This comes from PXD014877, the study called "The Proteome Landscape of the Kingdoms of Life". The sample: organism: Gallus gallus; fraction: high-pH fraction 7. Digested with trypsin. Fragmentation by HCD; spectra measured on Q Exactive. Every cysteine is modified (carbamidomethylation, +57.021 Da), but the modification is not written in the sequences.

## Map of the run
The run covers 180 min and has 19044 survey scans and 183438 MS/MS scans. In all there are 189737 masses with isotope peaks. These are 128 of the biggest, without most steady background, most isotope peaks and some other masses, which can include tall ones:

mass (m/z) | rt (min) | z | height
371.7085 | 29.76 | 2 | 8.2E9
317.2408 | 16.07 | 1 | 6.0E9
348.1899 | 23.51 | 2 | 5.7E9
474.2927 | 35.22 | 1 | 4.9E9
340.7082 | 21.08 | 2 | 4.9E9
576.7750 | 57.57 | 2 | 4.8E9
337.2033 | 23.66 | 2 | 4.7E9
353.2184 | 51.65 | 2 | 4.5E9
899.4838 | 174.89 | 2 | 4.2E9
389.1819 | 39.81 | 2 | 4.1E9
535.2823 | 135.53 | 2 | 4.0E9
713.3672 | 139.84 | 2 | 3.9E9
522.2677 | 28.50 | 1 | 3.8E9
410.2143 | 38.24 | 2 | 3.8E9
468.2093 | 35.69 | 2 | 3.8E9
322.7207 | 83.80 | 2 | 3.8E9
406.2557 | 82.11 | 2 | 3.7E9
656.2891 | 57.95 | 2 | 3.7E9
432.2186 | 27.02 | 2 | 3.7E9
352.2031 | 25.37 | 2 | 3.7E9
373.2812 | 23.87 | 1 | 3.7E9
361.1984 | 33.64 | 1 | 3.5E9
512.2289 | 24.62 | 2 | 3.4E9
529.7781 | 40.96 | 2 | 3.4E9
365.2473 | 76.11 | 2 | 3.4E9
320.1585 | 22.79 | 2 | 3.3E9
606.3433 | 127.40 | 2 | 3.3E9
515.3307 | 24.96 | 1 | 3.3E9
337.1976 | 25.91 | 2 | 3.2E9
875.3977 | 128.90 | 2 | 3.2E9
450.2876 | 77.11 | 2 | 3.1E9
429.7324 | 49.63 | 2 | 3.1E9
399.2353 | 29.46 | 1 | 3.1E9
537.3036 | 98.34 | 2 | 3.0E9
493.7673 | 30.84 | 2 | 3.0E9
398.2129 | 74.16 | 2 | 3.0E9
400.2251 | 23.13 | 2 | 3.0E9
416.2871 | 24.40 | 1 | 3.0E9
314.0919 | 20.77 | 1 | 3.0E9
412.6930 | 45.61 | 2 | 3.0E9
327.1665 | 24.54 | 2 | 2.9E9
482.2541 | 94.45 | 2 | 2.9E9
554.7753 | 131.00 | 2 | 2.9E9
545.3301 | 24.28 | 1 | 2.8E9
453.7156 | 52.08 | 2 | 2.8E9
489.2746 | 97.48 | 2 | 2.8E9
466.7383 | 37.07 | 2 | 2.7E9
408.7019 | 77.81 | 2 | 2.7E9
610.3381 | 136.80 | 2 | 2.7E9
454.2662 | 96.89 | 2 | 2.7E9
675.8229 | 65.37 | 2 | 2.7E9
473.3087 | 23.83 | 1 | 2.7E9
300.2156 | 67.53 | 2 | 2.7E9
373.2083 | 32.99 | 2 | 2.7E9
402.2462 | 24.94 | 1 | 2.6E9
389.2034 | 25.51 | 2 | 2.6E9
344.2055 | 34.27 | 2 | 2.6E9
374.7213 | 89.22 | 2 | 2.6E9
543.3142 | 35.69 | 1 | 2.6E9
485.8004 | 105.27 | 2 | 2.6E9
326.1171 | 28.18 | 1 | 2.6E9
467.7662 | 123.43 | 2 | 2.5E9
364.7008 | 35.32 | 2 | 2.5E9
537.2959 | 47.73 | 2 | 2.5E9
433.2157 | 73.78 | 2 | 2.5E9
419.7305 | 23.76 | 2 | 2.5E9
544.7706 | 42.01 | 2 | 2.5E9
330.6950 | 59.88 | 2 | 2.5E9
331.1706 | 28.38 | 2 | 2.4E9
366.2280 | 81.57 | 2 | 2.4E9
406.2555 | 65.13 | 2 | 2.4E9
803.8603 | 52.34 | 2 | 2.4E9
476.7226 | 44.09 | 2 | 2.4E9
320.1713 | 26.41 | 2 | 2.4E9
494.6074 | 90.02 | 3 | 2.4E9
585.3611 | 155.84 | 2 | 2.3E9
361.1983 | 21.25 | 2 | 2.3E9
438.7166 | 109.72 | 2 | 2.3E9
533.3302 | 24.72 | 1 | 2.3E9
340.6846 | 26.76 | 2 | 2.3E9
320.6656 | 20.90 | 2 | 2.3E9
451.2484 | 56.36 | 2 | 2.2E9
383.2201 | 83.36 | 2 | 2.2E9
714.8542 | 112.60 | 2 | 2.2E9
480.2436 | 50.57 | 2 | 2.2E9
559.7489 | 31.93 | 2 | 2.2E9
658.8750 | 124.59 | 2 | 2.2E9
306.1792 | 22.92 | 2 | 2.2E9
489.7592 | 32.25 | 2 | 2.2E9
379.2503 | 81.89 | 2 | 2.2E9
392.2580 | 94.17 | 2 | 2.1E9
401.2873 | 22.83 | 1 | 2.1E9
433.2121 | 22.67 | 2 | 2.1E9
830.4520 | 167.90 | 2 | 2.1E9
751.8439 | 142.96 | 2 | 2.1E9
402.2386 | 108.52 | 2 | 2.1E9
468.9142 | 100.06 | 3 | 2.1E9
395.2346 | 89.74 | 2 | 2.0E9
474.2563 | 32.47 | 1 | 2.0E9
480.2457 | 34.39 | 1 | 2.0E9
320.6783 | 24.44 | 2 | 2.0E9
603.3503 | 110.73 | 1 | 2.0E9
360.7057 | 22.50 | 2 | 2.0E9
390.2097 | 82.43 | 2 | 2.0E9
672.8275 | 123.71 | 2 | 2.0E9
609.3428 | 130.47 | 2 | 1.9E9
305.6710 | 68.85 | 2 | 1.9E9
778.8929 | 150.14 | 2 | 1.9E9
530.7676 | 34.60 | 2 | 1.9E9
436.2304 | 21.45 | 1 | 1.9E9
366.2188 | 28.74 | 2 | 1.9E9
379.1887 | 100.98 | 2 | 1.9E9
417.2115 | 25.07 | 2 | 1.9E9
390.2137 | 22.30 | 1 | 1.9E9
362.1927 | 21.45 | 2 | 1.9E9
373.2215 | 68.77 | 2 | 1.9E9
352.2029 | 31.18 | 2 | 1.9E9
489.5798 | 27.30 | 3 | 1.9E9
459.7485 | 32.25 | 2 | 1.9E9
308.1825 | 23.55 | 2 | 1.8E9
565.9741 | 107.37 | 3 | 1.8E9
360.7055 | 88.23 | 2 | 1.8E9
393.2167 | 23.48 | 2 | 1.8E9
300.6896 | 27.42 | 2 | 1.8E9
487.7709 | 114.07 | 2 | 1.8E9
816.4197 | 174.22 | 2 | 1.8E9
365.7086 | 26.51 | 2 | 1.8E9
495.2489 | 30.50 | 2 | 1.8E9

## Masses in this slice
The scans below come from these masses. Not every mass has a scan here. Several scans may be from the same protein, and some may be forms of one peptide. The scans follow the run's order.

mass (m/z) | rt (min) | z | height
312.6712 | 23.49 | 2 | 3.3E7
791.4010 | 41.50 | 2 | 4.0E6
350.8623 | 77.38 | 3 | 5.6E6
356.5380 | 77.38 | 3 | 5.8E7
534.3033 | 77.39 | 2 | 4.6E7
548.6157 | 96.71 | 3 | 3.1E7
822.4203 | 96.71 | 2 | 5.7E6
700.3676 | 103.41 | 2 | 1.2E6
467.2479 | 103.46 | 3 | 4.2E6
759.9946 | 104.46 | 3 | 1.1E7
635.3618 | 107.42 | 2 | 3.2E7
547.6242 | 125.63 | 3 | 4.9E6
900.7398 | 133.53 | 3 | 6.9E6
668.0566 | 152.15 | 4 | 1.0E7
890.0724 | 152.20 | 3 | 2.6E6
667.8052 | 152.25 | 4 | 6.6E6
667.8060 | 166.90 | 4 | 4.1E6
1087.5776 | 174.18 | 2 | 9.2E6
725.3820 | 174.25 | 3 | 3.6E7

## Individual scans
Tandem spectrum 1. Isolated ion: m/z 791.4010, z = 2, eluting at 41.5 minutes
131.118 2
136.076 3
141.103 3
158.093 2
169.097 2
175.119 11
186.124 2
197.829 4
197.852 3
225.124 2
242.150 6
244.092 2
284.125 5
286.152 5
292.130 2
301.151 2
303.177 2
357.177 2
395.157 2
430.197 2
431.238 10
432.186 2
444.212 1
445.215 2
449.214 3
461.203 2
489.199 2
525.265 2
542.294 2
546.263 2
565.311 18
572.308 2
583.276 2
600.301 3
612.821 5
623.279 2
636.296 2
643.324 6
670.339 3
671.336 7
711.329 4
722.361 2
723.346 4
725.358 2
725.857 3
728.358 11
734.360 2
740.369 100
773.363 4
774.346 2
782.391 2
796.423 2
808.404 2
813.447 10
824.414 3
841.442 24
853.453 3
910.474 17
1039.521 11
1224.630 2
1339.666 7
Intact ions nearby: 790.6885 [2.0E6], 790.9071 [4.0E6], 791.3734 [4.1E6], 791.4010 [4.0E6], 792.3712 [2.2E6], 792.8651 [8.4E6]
Marked peaks:
175.119 → y1 +R
303.177 → y2 +Q
431.238 → y3 +Q
546.263 → y4 +D
740.369 → y6 +PP
853.453 → y7 +I
242.150 → b2 +IQ
357.177 → b3 +D
158.093 → y1-NH3
286.152 → y2-NH3
722.361 → y6-H2O
723.346 → y6-NH3
725.857 → y12-H2O++
225.124 → b2-NH3
711.329 → b6-H2O
824.414 → b7-H2O
782.391 → precursor-H2O++
244.092 → int QD
What it could be:
* IQDKEDIPPDQQR - highly likely, 95%
Protein: Ubiquitin-like domain-containing protein (A0A8D1ZEX6, Sus scrofa)

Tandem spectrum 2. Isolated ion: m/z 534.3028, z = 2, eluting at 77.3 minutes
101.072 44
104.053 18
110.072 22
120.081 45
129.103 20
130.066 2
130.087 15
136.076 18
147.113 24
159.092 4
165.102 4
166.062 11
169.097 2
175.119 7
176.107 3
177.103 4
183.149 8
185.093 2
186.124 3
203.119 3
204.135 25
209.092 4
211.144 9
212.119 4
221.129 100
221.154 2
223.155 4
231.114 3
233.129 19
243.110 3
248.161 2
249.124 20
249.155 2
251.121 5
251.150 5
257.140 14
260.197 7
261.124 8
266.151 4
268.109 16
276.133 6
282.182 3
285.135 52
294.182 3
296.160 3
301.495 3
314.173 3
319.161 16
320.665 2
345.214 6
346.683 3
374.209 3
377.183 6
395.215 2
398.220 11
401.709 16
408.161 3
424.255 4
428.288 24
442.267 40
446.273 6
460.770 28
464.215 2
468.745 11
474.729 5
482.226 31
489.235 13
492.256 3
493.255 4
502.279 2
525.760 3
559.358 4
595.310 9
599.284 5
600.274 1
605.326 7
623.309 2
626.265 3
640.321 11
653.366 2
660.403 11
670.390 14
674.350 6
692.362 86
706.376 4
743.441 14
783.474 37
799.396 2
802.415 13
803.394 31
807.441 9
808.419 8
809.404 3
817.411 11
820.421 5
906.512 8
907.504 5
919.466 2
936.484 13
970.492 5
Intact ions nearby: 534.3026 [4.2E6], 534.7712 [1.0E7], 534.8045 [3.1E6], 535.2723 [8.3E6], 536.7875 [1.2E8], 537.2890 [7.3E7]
Marked peaks:
147.113 → y1 +K
260.197 → y2 +L
428.288 → y4 +PA
670.390 → y6 +NQ
783.474 → y7 +I
460.770 → y8++ +H
285.135 → b2 +FH
398.220 → b3 +I
640.321 → b5 +NQ
320.665 → b5++
808.419 → b7 +PA
129.103 → y1-H2O
130.087 → y1-NH3
653.366 → y6-NH3
257.140 → a2
282.182 → int PAL
493.255 → int HINQ
101.072 → immonium Q
110.072 → immonium H
120.081 → immonium F
What it could be:
* FHINQPALK - almost certain, 99%
Protein: Outer mitochondrial transmembrane helix translocase (ATAD1, Q8NBU5, Homo sapiens)

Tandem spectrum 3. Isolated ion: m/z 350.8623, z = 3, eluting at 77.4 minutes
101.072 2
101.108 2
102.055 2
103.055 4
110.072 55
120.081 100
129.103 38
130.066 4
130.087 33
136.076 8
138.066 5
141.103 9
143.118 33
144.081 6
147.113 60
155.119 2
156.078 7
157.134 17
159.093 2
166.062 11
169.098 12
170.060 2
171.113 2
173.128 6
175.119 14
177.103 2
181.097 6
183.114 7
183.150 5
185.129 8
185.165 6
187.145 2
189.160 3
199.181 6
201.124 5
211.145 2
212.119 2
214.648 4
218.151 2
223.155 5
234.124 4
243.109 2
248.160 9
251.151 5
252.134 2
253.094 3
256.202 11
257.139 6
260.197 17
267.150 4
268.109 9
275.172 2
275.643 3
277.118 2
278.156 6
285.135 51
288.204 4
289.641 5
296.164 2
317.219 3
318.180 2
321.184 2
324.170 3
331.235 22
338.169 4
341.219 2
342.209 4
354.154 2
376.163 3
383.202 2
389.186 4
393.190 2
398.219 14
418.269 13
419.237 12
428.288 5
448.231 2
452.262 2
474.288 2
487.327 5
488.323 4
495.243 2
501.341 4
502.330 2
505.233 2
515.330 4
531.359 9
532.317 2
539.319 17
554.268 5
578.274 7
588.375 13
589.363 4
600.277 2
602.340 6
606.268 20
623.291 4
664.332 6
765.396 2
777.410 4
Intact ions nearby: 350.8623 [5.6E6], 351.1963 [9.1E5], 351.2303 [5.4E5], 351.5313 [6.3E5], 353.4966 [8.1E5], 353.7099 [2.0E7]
Against scan 2, the neutral mass is about 17.03 Da lighter. Recurring here: scan 2's b2, b3, y1, y2 and y4. Shifted by that mass: that scan's b5 to 623.291.
Marked peaks:
147.113 → y1 +K
260.197 → y2 +L
331.235 → y3 +A
428.288 → y4 +P
214.648 → y4++
285.135 → b2 +FH
398.219 → b3 +I
623.291 → b5 +N(-17.03)Q
129.103 → y1-H2O
130.087 → y1-NH3
539.319 → y5-NH3
606.268 → b5-NH3
257.139 → a2
141.103 → int PA-CO
157.134 → int AL-CO
169.098 → int PA
185.129 → int AL
223.155 → int HI-CO
251.151 → int HI
101.072 → immonium Q
101.108 → immonium K
110.072 → immonium H
120.081 → immonium F
What it could be:
* FHIN(-17.03)QPALK - about even, 55%
* FHINQ(-17.03)PALK - less likely, 15%
* anything else - less likely, 30%
Localization is not certain.
Protein: Outer mitochondrial transmembrane helix translocase (ATAD1, Q8NBU5, Homo sapiens), if the peptide is right

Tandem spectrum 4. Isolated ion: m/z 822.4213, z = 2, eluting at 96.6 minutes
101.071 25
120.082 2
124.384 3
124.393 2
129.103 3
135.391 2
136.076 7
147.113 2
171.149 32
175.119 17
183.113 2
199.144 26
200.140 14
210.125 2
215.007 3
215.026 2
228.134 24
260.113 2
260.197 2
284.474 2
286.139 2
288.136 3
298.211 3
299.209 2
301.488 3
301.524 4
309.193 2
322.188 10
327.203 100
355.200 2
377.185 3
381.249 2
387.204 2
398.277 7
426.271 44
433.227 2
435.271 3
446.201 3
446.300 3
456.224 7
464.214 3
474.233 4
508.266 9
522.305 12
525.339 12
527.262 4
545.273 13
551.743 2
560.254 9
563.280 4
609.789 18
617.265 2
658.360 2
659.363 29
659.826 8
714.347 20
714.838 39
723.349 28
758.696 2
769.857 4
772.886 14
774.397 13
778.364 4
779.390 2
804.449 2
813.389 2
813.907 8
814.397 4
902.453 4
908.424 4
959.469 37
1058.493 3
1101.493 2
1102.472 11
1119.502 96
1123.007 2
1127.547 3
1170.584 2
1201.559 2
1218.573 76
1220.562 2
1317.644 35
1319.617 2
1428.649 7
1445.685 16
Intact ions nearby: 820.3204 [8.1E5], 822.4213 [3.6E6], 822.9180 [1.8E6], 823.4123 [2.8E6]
Marked peaks:
175.119 → y1 +R
322.188 → y2 +F
435.271 → y3 +L
522.305 → y4 +S
659.363 → y5 +H
774.397 → y6 +D
902.453 → y7 +Q
959.469 → y8 +G
1119.502 → y9 +C
560.254 → y9++
1218.573 → y10 +V
609.789 → y10++
1317.644 → y11 +V
1445.685 → y12 +Q
723.349 → y12++
772.886 → y13++ +V
199.144 → b2 +VV
327.203 → b3 +Q
426.271 → b4 +V
525.339 → b5 +V
1101.493 → y9-H2O
1102.472 → y9-NH3
551.743 → y9-NH3++
714.347 → y12-H2O++
714.838 → y12-NH3++
309.193 → b3-H2O
171.149 → a2
299.209 → a3
398.277 → a4
813.907 → precursor-NH3++
200.140 → int VQ-CO
228.134 → int VQ
101.071 → immonium Q
120.082 → immonium F
What it could be:
* VVQVVCGQDHSLFR - almost certain, 99%
Protein: RCC1-like G exchanging factor-like protein (RCJMB04_19n17, Q5ZJ98)

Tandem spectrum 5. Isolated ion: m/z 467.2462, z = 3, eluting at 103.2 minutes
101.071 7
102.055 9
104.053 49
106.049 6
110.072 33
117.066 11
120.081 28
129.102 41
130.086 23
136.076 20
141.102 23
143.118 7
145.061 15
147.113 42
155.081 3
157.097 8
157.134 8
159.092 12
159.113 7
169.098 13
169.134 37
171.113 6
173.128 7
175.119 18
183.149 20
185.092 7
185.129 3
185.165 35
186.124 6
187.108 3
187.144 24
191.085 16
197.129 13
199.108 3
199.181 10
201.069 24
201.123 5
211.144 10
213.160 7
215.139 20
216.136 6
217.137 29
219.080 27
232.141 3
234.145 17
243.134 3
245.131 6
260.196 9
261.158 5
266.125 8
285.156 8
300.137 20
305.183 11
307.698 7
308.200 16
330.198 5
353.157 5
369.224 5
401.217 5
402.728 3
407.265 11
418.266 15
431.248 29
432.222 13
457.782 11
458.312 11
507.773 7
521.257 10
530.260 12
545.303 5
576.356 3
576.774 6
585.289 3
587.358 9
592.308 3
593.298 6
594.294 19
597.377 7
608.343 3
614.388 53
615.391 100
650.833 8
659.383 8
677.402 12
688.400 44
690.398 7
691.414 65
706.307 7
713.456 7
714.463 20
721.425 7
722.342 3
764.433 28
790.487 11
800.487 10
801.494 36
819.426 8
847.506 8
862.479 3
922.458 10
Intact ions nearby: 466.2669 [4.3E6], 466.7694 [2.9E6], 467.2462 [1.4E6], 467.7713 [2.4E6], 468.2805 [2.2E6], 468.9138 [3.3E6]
Marked peaks:
147.113 → y1 +K
234.145 → y2 +S
593.298 → y5 +EMV
722.342 → y6 +E
922.458 → y8 +SL
530.260 → y9++ +H
594.294 → y11++ +GA
650.833 → y12++ +I
213.160 → b2 +VI
129.102 → y1-H2O
130.086 → y1-NH3
216.136 → y2-H2O
353.157 → y6-NH3++
521.257 → y9-H2O++
585.289 → y11-H2O++
185.165 → a2
102.055 → immonium E
104.053 → immonium M
110.072 → immonium H
What it could be:
* VIGAHSLEEMVSK - almost certain, 99%
Protein: 6-phosphogluconate dehydrogenase, decarboxylating (PGD, A0A8V0YZ27)

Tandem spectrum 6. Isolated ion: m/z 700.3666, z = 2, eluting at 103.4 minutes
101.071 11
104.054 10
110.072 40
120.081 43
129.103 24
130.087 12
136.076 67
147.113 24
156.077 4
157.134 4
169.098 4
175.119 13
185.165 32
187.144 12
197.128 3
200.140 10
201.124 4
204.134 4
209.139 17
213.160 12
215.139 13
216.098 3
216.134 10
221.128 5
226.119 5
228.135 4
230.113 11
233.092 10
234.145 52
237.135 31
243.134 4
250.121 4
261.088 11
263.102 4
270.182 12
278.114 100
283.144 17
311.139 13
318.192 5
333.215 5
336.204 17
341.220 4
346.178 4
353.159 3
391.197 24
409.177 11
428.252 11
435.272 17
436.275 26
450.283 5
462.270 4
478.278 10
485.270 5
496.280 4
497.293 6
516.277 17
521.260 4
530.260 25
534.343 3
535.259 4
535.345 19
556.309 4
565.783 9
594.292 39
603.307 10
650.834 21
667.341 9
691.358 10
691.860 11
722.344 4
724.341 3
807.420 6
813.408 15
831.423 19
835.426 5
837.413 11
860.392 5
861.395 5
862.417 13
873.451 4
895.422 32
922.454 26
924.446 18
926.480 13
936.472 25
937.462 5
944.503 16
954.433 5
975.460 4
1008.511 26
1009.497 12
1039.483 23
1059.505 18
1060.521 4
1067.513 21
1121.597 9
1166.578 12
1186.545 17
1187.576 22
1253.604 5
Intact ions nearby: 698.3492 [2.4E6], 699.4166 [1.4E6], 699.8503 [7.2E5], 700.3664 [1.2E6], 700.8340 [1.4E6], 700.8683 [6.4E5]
The same neutral mass as scan 5, at another charge and at about the same time. Recurring here: scan 5's b2, y1, y2, y6, y8, y9++, y11++ and y12++.
Marked peaks:
147.113 → y1 +K
234.145 → y2 +S
333.215 → y3 +V
722.344 → y6 +EEM
835.426 → y7 +L
922.454 → y8 +S
1059.505 → y9 +H
530.260 → y9++
565.783 → y10++ +A
1187.576 → y11 +G
594.292 → y11++
650.834 → y12++ +I
213.160 → b2 +VI
270.182 → b3 +G
341.220 → b4 +A
478.278 → b5 +H
807.420 → b8 +SLE
936.472 → b9 +E
1067.513 → b10 +M
1166.578 → b11 +V
1253.604 → b12 +S
129.103 → y1-H2O
130.087 → y1-NH3
216.134 → y2-H2O
353.159 → y6-NH3++
521.260 → y9-H2O++
185.165 → a2
450.283 → a5
691.358 → precursor-H2O++
691.860 → precursor-NH3++
104.054 → immonium M
110.072 → immonium H
What it could be:
* VIGAHSLEEMVSK - almost certain, 99%
Protein: 6-phosphogluconate dehydrogenase, decarboxylating (PGD, A0A8V0YZ27)
Probably co-isolated: LTFDSSFSPNTGK [z=2] - y2 204.134, b2 215.139, y5 516.277, y6 603.307, y8 837.413, y9 924.446, y11 1186.545

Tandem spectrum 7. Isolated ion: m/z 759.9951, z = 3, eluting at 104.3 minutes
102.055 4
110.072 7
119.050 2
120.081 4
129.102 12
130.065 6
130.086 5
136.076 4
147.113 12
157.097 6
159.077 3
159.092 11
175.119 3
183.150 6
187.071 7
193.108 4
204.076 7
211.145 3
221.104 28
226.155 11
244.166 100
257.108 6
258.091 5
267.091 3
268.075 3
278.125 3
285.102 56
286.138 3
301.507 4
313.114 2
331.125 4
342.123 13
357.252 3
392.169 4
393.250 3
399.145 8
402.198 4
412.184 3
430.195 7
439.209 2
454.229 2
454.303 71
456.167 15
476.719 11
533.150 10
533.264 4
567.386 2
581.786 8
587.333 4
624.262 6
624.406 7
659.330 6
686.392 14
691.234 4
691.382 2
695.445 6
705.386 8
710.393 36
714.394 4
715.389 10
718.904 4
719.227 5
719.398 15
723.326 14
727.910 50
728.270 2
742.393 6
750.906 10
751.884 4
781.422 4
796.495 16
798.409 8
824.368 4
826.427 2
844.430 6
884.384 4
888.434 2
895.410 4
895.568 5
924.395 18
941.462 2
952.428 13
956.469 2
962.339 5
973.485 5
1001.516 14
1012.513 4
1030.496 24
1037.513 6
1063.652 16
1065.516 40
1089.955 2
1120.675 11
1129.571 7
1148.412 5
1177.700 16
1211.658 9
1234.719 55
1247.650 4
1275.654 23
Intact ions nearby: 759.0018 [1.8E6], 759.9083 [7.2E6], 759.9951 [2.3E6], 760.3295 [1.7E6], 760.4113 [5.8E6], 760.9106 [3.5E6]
Marked peaks:
147.113 → y1 +K
393.250 → y3 +FV
587.333 → y5 +GH
715.389 → y7 +GA
844.430 → y8 +E
973.485 → y9 +E
1030.496 → y10 +G
1129.571 → y11 +V
924.395 → y16++
157.097 → b2 +VG
430.195 → b5 +SGE
962.339 → b9
1148.412 → b10 +W
130.086 → y1-NH3
826.427 → y8-H2O
412.184 → b5-H2O
129.102 → a2
402.198 → a5
102.055 → immonium E
110.072 → immonium H
120.081 → immonium F
159.092 → immonium W
What it could be:
* VGSGEPCCDWVGEEGAGHFVK selected as M+1 - highly likely, 90%
Protein: 6-phosphogluconate dehydrogenase, decarboxylating (PGD, A0A8V0YZ27)

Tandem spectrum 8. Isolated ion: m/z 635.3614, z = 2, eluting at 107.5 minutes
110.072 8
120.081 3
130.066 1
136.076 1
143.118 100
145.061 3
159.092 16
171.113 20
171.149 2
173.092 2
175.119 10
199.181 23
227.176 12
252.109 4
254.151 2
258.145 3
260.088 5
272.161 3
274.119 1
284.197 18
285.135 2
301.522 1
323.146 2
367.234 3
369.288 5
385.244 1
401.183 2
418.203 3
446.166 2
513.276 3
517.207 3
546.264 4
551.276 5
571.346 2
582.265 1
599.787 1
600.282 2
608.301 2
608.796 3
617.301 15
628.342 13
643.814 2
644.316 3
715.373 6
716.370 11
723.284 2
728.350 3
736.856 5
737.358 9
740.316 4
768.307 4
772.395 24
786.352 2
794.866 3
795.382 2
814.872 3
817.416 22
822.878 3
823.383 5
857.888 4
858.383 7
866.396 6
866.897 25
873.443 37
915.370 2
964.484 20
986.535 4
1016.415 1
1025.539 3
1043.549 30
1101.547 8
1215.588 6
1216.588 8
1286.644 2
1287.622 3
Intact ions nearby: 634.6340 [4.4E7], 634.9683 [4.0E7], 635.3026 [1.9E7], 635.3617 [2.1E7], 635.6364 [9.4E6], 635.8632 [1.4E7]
Marked peaks:
175.119 → y1 +R
628.342 → y5
715.373 → y6 +S
772.395 → y7 +G
873.443 → y8 +T
986.535 → y9 +L
1043.549 → y10 +G
227.176 → b2 +LL
284.197 → b3 +G
513.276 → y4-H2O
1025.539 → y10-H2O
199.181 → a2
254.151 → int GLT-H2O
272.161 → int GLT
385.244 → int LGLT
What it could be:
* LLGLTGSPEQVR - almost certain, 99%
Protein: Synthesis of cytochrome C oxidase 2 (SCO2, A0A8V0XLC9)
Probably co-isolated: GISGDWANHFTVAQNER [z=3] - b2 171.113, b3 258.145, y3 418.203, y4 546.264, y5 617.301, y6 716.370, y7 817.416, y8 964.484, y9 1101.547, y10 1215.588

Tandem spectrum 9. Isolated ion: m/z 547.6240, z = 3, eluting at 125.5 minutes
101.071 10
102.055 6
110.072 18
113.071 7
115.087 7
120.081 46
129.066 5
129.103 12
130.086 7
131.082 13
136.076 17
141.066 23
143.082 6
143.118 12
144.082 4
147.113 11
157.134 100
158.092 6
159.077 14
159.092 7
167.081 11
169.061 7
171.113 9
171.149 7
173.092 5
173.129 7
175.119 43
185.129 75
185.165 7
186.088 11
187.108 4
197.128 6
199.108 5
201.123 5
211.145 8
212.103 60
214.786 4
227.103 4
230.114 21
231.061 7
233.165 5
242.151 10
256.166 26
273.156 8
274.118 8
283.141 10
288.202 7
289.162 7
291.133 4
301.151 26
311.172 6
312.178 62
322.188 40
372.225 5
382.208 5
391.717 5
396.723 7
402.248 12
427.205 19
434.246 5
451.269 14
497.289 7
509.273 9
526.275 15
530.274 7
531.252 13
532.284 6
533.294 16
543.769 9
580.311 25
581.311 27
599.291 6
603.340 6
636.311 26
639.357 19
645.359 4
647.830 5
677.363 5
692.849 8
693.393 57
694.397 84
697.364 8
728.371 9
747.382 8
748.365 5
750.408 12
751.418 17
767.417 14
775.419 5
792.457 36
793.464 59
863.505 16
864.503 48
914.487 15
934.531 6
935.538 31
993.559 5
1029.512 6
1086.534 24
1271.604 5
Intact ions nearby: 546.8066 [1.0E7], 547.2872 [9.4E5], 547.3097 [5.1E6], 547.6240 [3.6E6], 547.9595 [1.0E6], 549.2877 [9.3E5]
Marked peaks:
175.119 → y1 +R
312.178 → y2 +H
427.205 → y3 +D
526.275 → y4 +V
639.357 → y5 +L
767.417 → y6 +Q
914.487 → y7 +F
1029.512 → y8 +D
1086.534 → y9 +G
543.769 → y9++
1271.604 → y11 +GQ
636.311 → y11++
692.849 → y12++ +L
728.371 → y13++ +A
185.129 → b2 +AL
256.166 → b3 +A
158.092 → y1-NH3
599.291 → y10-NH3++
157.134 → a2
242.151 → int ALG
101.071 → immonium Q
110.072 → immonium H
120.081 → immonium F
What it could be:
* ALALGQGDFQLVDHR selected as M+1 - almost certain, 99%
Protein: Synthesis of cytochrome C oxidase 2 (SCO2, A0A8V0XLC9)

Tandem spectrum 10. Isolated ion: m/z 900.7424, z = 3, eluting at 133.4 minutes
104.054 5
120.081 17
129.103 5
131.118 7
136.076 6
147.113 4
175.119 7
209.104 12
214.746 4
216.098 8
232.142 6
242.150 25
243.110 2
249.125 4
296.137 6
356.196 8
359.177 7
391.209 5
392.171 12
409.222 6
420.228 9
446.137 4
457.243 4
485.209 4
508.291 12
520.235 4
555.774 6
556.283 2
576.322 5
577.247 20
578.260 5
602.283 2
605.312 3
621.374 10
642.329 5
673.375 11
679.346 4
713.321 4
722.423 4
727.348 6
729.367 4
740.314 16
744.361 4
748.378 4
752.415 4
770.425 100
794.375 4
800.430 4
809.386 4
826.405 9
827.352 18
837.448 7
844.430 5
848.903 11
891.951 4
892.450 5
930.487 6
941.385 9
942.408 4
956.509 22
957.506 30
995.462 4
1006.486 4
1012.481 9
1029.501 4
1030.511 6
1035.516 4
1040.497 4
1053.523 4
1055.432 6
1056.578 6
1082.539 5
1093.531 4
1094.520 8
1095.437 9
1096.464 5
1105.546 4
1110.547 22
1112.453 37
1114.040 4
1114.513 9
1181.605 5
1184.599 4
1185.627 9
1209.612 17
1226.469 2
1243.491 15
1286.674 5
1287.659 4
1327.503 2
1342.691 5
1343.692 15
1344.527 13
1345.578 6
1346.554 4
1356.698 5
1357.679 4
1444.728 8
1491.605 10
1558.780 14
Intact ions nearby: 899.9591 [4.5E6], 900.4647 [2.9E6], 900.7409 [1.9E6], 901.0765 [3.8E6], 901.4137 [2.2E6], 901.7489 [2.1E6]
Marked peaks:
175.119 → y1 +R
232.142 → y2 +G
392.171 → y3 +C
520.235 → y4 +Q
577.247 → y5 +G
740.314 → y6 +Y
827.352 → y7 +S
941.385 → y8 +N
1055.432 → y9 +N
1112.453 → y10 +G
1243.491 → y11 +M
1344.527 → y12 +T
1491.605 → y13 +F
209.104 → b2 +AH
296.137 → b3 +S
409.222 → b4 +L
508.291 → b5 +V
621.374 → b6 +L
722.423 → b7 +T
837.448 → b8 +D
1053.523 → b10 +SE
1110.547 → b11 +G
555.774 → b11++
1209.612 → b12 +V
605.312 → b12++
1356.698 → b13 +F
729.367 → b14++ +T
1095.437 → y10-NH3
1226.469 → y11-NH3
1327.503 → y12-NH3
391.209 → b4-H2O
1035.516 → b10-H2O
104.054 → immonium M
120.081 → immonium F
136.076 → immonium Y
What it could be:
* AHSLVLTDSEGVFTMGNNSYGQCGR - almost certain, 99%
Protein: RCC1-like G exchanging factor-like protein (RCJMB04_19n17, Q5ZJ98)
Probably co-isolated: IQNTGTEVWPPGVCLK [z=2] - y1 147.113, b2 242.150, b3 356.196, y3 420.228, b4 457.243, y5 576.322, y6 673.375, y7 770.425, y8 956.509, b9 1029.501, y12 1342.691

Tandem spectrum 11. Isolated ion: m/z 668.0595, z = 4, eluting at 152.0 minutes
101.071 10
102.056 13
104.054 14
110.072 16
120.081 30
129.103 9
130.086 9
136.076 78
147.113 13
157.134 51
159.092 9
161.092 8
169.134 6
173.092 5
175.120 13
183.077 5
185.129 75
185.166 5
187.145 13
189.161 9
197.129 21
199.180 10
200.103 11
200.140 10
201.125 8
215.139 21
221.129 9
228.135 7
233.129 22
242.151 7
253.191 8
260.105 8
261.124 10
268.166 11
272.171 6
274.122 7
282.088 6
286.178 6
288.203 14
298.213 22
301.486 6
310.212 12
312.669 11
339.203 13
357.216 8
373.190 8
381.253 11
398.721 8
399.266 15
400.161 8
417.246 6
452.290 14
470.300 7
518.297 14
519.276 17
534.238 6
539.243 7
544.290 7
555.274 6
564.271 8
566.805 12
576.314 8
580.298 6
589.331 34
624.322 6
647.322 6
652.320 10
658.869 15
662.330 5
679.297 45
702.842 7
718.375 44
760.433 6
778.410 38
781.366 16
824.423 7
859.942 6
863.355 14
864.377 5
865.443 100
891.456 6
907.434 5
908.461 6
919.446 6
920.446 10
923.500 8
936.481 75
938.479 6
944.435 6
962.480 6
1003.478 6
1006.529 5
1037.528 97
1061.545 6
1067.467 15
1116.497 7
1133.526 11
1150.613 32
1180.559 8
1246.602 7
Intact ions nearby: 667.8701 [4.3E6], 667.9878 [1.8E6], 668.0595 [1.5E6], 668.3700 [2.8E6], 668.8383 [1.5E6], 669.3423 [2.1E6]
Marked peaks:
147.113 → y1 +K
544.290 → y4 +HLM(+15.99)
907.434 → y7 +EAY
1067.467 → y8 +C
534.238 → y8++
1180.559 → y9 +I
647.322 → y10++ +L
539.243 → b5
652.320 → b6 +I
781.366 → b7 +E
944.435 → b8 +Y
1116.497 → b10 +GD
129.103 → y1-H2O
130.086 → y1-NH3
702.842 → y11-NH3++
679.297 → b12-H2O++
101.071 → immonium Q
102.056 → immonium E
104.054 → immonium M
110.072 → immonium H
136.076 → immonium Y
What it could be:
* MVHNGIEYGDMQLICEAYHLM(+15.99)K selected as M+1 - more likely than not, 70%
* MVHNGIEYGDMQLICEAYHIM(+15.99)K selected as M+1 - less likely, 25%
Leucine and isoleucine cannot be told apart here.
Protein: 6-phosphogluconate dehydrogenase, decarboxylating (PGD, A0A8V0YZ27)

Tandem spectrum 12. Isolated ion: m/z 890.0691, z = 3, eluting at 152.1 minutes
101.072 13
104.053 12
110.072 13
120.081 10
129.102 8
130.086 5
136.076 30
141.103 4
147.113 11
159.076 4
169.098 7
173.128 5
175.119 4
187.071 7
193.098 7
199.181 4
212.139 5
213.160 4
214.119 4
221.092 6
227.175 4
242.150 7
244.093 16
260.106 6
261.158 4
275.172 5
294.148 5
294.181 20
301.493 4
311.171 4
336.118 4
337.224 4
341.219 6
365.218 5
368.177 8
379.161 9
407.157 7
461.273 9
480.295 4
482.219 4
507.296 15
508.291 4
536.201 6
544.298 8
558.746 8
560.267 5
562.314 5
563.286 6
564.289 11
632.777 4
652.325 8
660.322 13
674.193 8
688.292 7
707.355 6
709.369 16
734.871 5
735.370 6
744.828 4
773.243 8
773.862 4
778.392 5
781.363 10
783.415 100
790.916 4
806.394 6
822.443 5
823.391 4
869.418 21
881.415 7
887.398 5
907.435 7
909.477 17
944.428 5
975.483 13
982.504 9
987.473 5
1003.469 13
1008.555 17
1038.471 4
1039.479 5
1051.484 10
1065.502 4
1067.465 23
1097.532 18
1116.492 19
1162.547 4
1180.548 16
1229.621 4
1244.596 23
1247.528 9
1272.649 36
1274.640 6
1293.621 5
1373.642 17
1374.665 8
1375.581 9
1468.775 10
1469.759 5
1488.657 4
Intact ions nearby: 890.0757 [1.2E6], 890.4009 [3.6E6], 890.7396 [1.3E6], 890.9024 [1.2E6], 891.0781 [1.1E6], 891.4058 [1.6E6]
Marked peaks:
147.113 → y1 +K
294.148 → y2 +M(+15.99)
544.298 → y4 +HL
707.355 → y5 +Y
778.392 → y6 +A
907.435 → y7 +E
1067.465 → y8 +C
1180.548 → y9 +I
1293.621 → y10 +L
1065.502 → y17++
368.177 → b3 +MVH
482.219 → b4 +N
652.325 → b6 +GI
781.363 → b7 +E
944.428 → b8 +Y
1116.492 → b10 +GD
558.746 → b10++
1247.528 → b11 +M
1375.581 → b12 +Q
688.292 → b12++
1488.657 → b13 +L
744.828 → b13++
129.102 → y1-H2O
130.086 → y1-NH3
480.295 → y4-CH4SO
1003.469 → y8-CH4SO
1162.547 → y9-H2O
336.118 → int YGD
101.072 → immonium Q
104.053 → immonium M
110.072 → immonium H
136.076 → immonium Y
What it could be:
* MVHNGIEYGDMQLICEAYHLM(+15.99)K - highly likely, 95%
Protein: 6-phosphogluconate dehydrogenase, decarboxylating (PGD, A0A8V0YZ27)
Probably co-isolated: DAGYEFDICFTSVQK [z=2] - b2 187.071, b3 244.093, y2 275.172, b4 407.157, y4 461.273, b5 536.201, y7 869.418, y8 982.504, y9 1097.532, y10 1244.596, y11 1373.642

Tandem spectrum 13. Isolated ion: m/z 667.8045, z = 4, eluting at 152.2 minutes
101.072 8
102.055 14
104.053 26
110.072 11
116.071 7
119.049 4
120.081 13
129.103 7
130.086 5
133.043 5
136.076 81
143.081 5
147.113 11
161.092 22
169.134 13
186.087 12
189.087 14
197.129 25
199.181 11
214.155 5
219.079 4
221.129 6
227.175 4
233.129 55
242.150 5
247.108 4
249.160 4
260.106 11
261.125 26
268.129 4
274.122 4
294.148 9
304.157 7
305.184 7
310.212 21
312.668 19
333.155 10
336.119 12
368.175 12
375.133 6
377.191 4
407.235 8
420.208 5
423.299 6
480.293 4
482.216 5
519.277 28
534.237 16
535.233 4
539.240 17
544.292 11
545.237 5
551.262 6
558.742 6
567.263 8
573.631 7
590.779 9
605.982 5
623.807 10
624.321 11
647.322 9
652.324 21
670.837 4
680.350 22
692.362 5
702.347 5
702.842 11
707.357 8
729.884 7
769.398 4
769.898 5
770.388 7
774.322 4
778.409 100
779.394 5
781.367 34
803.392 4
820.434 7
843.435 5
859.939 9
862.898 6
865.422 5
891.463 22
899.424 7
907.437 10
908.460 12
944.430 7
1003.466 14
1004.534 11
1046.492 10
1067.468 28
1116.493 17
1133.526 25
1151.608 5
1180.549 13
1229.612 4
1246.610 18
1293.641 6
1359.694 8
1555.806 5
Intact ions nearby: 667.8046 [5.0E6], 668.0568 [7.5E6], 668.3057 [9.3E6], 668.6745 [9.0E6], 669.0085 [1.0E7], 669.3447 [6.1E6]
The same neutral mass as scan 12, in a different charge state and at about the same time. Shared peaks include scan 12's y1, y2, y4, y5, y7, y8, y9 and y10.
Marked peaks:
147.113 → y1 +K
294.148 → y2 +M(+15.99)
407.235 → y3 +L
544.292 → y4 +H
707.357 → y5 +Y
907.437 → y7 +EA
1067.468 → y8 +C
534.237 → y8++
1180.549 → y9 +I
590.779 → y9++
1293.641 → y10 +L
647.322 → y10++
862.898 → y14++
368.175 → b3 +MVH
482.216 → b4 +N
539.240 → b5 +G
652.324 → b6 +I
781.367 → b7 +E
944.430 → b8 +Y
558.742 → b10++ +GD
129.103 → y1-H2O
130.086 → y1-NH3
480.293 → y4-CH4SO
843.435 → y7-CH4SO
1003.466 → y8-CH4SO
702.347 → y11-H2O++
702.842 → y11-NH3++
336.119 → int YGD
375.133 → int DMQ
101.072 → immonium Q
102.055 → immonium E
104.053 → immonium M
110.072 → immonium H
133.043 → immonium C(cam)
136.076 → immonium Y
What it could be:
* MVHNGIEYGDMQLICEAYHLM(+15.99)K - highly likely, 95%
Protein: 6-phosphogluconate dehydrogenase, decarboxylating (PGD, A0A8V0YZ27)
Probably co-isolated: TSPYPVILSFENHVDSAK [z=3] - b2 189.087, y3 305.184, y4 420.208, y5 519.277, y8 899.424, y9 1046.492, y10 1133.526, y11 1246.610, y12 1359.694, y14 1555.806

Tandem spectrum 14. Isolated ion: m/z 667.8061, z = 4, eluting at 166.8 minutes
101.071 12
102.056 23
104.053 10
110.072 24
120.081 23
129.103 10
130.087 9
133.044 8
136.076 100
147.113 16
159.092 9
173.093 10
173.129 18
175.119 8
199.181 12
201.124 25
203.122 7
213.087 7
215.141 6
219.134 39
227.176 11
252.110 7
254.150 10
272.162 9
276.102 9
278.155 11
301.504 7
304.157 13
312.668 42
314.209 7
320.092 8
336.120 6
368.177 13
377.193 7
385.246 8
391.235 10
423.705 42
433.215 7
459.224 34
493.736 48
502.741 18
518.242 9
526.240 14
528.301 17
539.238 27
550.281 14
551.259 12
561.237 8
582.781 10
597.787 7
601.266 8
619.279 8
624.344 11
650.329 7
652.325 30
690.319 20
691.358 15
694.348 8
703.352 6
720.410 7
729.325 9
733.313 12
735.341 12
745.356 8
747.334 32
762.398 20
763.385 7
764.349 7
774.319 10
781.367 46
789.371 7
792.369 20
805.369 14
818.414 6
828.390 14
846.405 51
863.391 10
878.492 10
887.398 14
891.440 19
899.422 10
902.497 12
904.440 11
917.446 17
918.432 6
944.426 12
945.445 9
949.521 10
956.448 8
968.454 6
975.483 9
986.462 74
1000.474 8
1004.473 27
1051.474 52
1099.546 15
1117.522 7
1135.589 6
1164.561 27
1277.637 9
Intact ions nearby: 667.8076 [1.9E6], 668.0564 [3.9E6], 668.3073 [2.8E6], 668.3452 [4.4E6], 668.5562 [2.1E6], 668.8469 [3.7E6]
The same precursor as scan 13, but 15 min later. A modification may sit on another residue here, which would move the fragments between the two sites. Recurring here: that scan's b3, b5, b6, b7, b8 and y1.
Marked peaks:
147.113 → y1 +K
278.155 → y2 +M
391.235 → y3 +L
528.301 → y4 +H
691.358 → y5 +Y
762.398 → y6 +A
891.440 → y7 +E
1051.474 → y8 +C
526.240 → y8++
1164.561 → y9 +I
582.781 → y9++
1277.637 → y10 +L
703.352 → y11++ +Q
518.242 → y12+++ +M(+15.99)
846.405 → y21+++
368.177 → b3 +MVH
539.238 → b5 +NG
652.325 → b6 +I
781.367 → b7 +E
944.426 → b8 +Y
129.103 → y1-H2O
130.087 → y1-NH3
694.348 → y11-H2O++
764.349 → b7-NH3
203.122 → a2
320.092 → int GDM(+15.99)
336.120 → int YGD
101.071 → immonium Q
102.056 → immonium E
104.053 → immonium M
110.072 → immonium H
133.044 → immonium C(cam)
136.076 → immonium Y
What it could be:
* MVHNGIEYGDM(+15.99)QLICEAYHLMK - highly likely, 95%
Protein: 6-phosphogluconate dehydrogenase, decarboxylating (PGD, A0A8V0YZ27)

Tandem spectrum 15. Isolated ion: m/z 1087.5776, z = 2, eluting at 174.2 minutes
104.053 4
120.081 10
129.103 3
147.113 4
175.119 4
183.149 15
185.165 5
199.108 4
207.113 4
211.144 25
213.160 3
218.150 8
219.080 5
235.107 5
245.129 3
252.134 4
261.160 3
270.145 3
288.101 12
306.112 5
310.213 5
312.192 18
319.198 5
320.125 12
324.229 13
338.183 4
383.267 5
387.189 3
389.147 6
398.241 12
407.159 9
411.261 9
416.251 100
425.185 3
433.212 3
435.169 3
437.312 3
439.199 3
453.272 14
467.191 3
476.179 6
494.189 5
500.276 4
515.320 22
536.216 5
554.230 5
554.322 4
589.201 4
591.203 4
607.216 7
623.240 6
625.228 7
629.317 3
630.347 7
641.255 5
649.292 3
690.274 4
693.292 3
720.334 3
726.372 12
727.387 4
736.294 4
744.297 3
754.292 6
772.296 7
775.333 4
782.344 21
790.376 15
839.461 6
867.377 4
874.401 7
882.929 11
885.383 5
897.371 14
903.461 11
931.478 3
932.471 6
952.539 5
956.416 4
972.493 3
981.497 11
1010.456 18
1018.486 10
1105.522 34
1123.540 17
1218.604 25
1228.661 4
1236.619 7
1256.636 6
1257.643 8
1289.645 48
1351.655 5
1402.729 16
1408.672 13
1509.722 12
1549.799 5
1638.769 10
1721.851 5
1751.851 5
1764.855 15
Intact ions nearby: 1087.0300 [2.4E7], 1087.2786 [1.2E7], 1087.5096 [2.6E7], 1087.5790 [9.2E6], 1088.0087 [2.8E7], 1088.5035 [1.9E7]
Marked peaks:
175.119 → y1 +R
338.183 → y2 +Y
782.344 → y7
897.371 → y8 +D
1010.456 → y9 +I
1123.540 → y10 +I
1236.619 → y11 +I
1351.655 → y12 +D
1408.672 → y13 +G
1509.722 → y14 +T
1638.769 → y15 +E
1751.851 → y16 +L
981.497 → y18++ +PL
213.160 → b2 +LV
310.213 → b3 +P
1105.522 → y10-H2O
1218.604 → y11-H2O
972.493 → y18-H2O++
185.165 → a2
324.229 → int PLL
387.189 → int TGDI
453.272 → int PLLE
494.189 → int NSEY
554.322 → int PLLET
What it could be:
* LVPLLETGDIIIDGGNSEYR - highly likely, 90%
Protein: 6-phosphogluconate dehydrogenase, decarboxylating (PGD, A0A8V0YZ27)

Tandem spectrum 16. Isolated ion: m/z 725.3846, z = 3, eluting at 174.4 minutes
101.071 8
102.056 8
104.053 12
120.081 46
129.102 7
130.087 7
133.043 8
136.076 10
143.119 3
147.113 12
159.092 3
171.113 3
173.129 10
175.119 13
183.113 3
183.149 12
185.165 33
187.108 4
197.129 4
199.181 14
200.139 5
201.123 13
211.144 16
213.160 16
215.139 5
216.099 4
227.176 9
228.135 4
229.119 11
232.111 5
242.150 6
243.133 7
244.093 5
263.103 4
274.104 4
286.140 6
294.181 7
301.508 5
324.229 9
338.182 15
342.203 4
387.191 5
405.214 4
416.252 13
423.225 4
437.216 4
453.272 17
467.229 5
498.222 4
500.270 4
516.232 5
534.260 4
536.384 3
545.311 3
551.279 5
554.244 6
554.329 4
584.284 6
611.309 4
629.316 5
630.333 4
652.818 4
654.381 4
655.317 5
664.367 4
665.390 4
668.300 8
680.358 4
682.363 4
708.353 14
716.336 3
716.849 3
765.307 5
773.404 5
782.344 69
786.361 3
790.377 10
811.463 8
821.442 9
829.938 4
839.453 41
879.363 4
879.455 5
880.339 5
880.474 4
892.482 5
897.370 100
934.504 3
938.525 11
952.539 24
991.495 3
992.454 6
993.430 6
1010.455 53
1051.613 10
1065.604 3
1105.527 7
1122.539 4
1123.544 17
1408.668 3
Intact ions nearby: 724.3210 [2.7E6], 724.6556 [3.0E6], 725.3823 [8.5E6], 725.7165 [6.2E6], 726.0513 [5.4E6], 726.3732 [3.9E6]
Same neutral mass as scan 15, in a different charge state and at about the same time. The peaks in common include scan 15's b2, y1, y2, y7, y8, y9, y10 and y13.
Marked peaks:
175.119 → y1 +R
338.182 → y2 +Y
467.229 → y3 +E
668.300 → y5 +NS
782.344 → y7 +GG
897.370 → y8 +D
1010.455 → y9 +I
1123.544 → y10 +I
1408.668 → y13 +GDI
213.160 → b2 +LV
536.384 → b5 +PLL
938.525 → b9
1051.613 → b10 +I
765.307 → y7-NH3
879.363 → y8-H2O
880.339 → y8-NH3
992.454 → y9-H2O
993.430 → y9-NH3
1105.527 → y10-H2O
185.165 → a2
183.149 → int PL-CO
197.129 → int VP
199.181 → int LL-CO
201.123 → int DI-CO
211.144 → int PL
215.139 → int LE-CO
227.176 → int LL
229.119 → int DI
243.133 → int LE
274.104 → int TGD
286.140 → int GDI
324.229 → int PLL
342.203 → int DII
387.191 → int TGDI
453.272 → int PLLE
102.056 → immonium E
136.076 → immonium Y
What it could be:
* LVPLLETGDIIIDGGNSEYR - almost certain, 99%
Protein: 6-phosphogluconate dehydrogenase, decarboxylating (PGD, A0A8V0YZ27)

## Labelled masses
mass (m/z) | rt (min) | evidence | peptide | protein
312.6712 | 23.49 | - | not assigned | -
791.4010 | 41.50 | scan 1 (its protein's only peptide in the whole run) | IQDKEDIPPDQQR | Ubiquitin-like domain-containing protein (A0A8D1ZEX6) (rests on one peptide)
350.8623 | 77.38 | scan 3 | FHIN(-17.03)QPALK (uncertain) | ATAD1, if the peptide is right
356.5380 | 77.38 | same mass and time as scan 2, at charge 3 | FHINQPALK | ATAD1
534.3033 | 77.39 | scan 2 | FHINQPALK | ATAD1
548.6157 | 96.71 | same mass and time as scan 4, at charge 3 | VVQVVCGQDHSLFR | RCC1-like G exchanging factor-like protein (Q5ZJ98)
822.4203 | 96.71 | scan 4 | VVQVVCGQDHSLFR | RCC1-like G exchanging factor-like protein (Q5ZJ98)
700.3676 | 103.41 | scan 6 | VIGAHSLEEMVSK | PGD
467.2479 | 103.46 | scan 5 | VIGAHSLEEMVSK | PGD
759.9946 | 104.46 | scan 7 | VGSGEPCCDWVGEEGAGHFVK selected as M+1 | PGD
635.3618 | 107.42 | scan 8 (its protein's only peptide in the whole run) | LLGLTGSPEQVR | SCO2 (rests on one peptide)
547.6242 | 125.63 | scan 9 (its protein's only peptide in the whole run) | ALALGQGDFQLVDHR selected as M+1 | SCO2 (rests on one peptide)
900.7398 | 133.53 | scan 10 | AHSLVLTDSEGVFTMGNNSYGQCGR | RCC1-like G exchanging factor-like protein (Q5ZJ98)
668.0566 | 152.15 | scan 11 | MVHNGIEYGDMQLICEAYHLM(+15.99)K selected as M+1 (I or L uncertain) | PGD
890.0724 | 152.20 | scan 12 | MVHNGIEYGDMQLICEAYHLM(+15.99)K | PGD
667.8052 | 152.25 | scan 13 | MVHNGIEYGDMQLICEAYHLM(+15.99)K | PGD
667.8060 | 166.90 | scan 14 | MVHNGIEYGDM(+15.99)QLICEAYHLMK | PGD
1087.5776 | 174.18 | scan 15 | LVPLLETGDIIIDGGNSEYR | PGD
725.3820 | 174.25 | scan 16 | LVPLLETGDIIIDGGNSEYR | PGD

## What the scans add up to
- Scans 4 and 10: 2 peptides of RCC1-like G exchanging factor-like protein (RCJMB04_19n17, Q5ZJ98). These scans cover residues 175-199 and 223-236 of its 454 residues.
- Scans 5, 6, 7, 11, 12, 13, 14, 15 and 16: 4 peptides of 6-phosphogluconate dehydrogenase, decarboxylating (PGD, A0A8V0YZ27). These scans cover residues 110-122, 146-165 and 222-264 of its 541 residues.
- Scans 8 and 9: 2 peptides of Synthesis of cytochrome C oxidase 2 (SCO2, A0A8V0XLC9). These scans cover residues 81-95 and 173-184 of its 251 residues.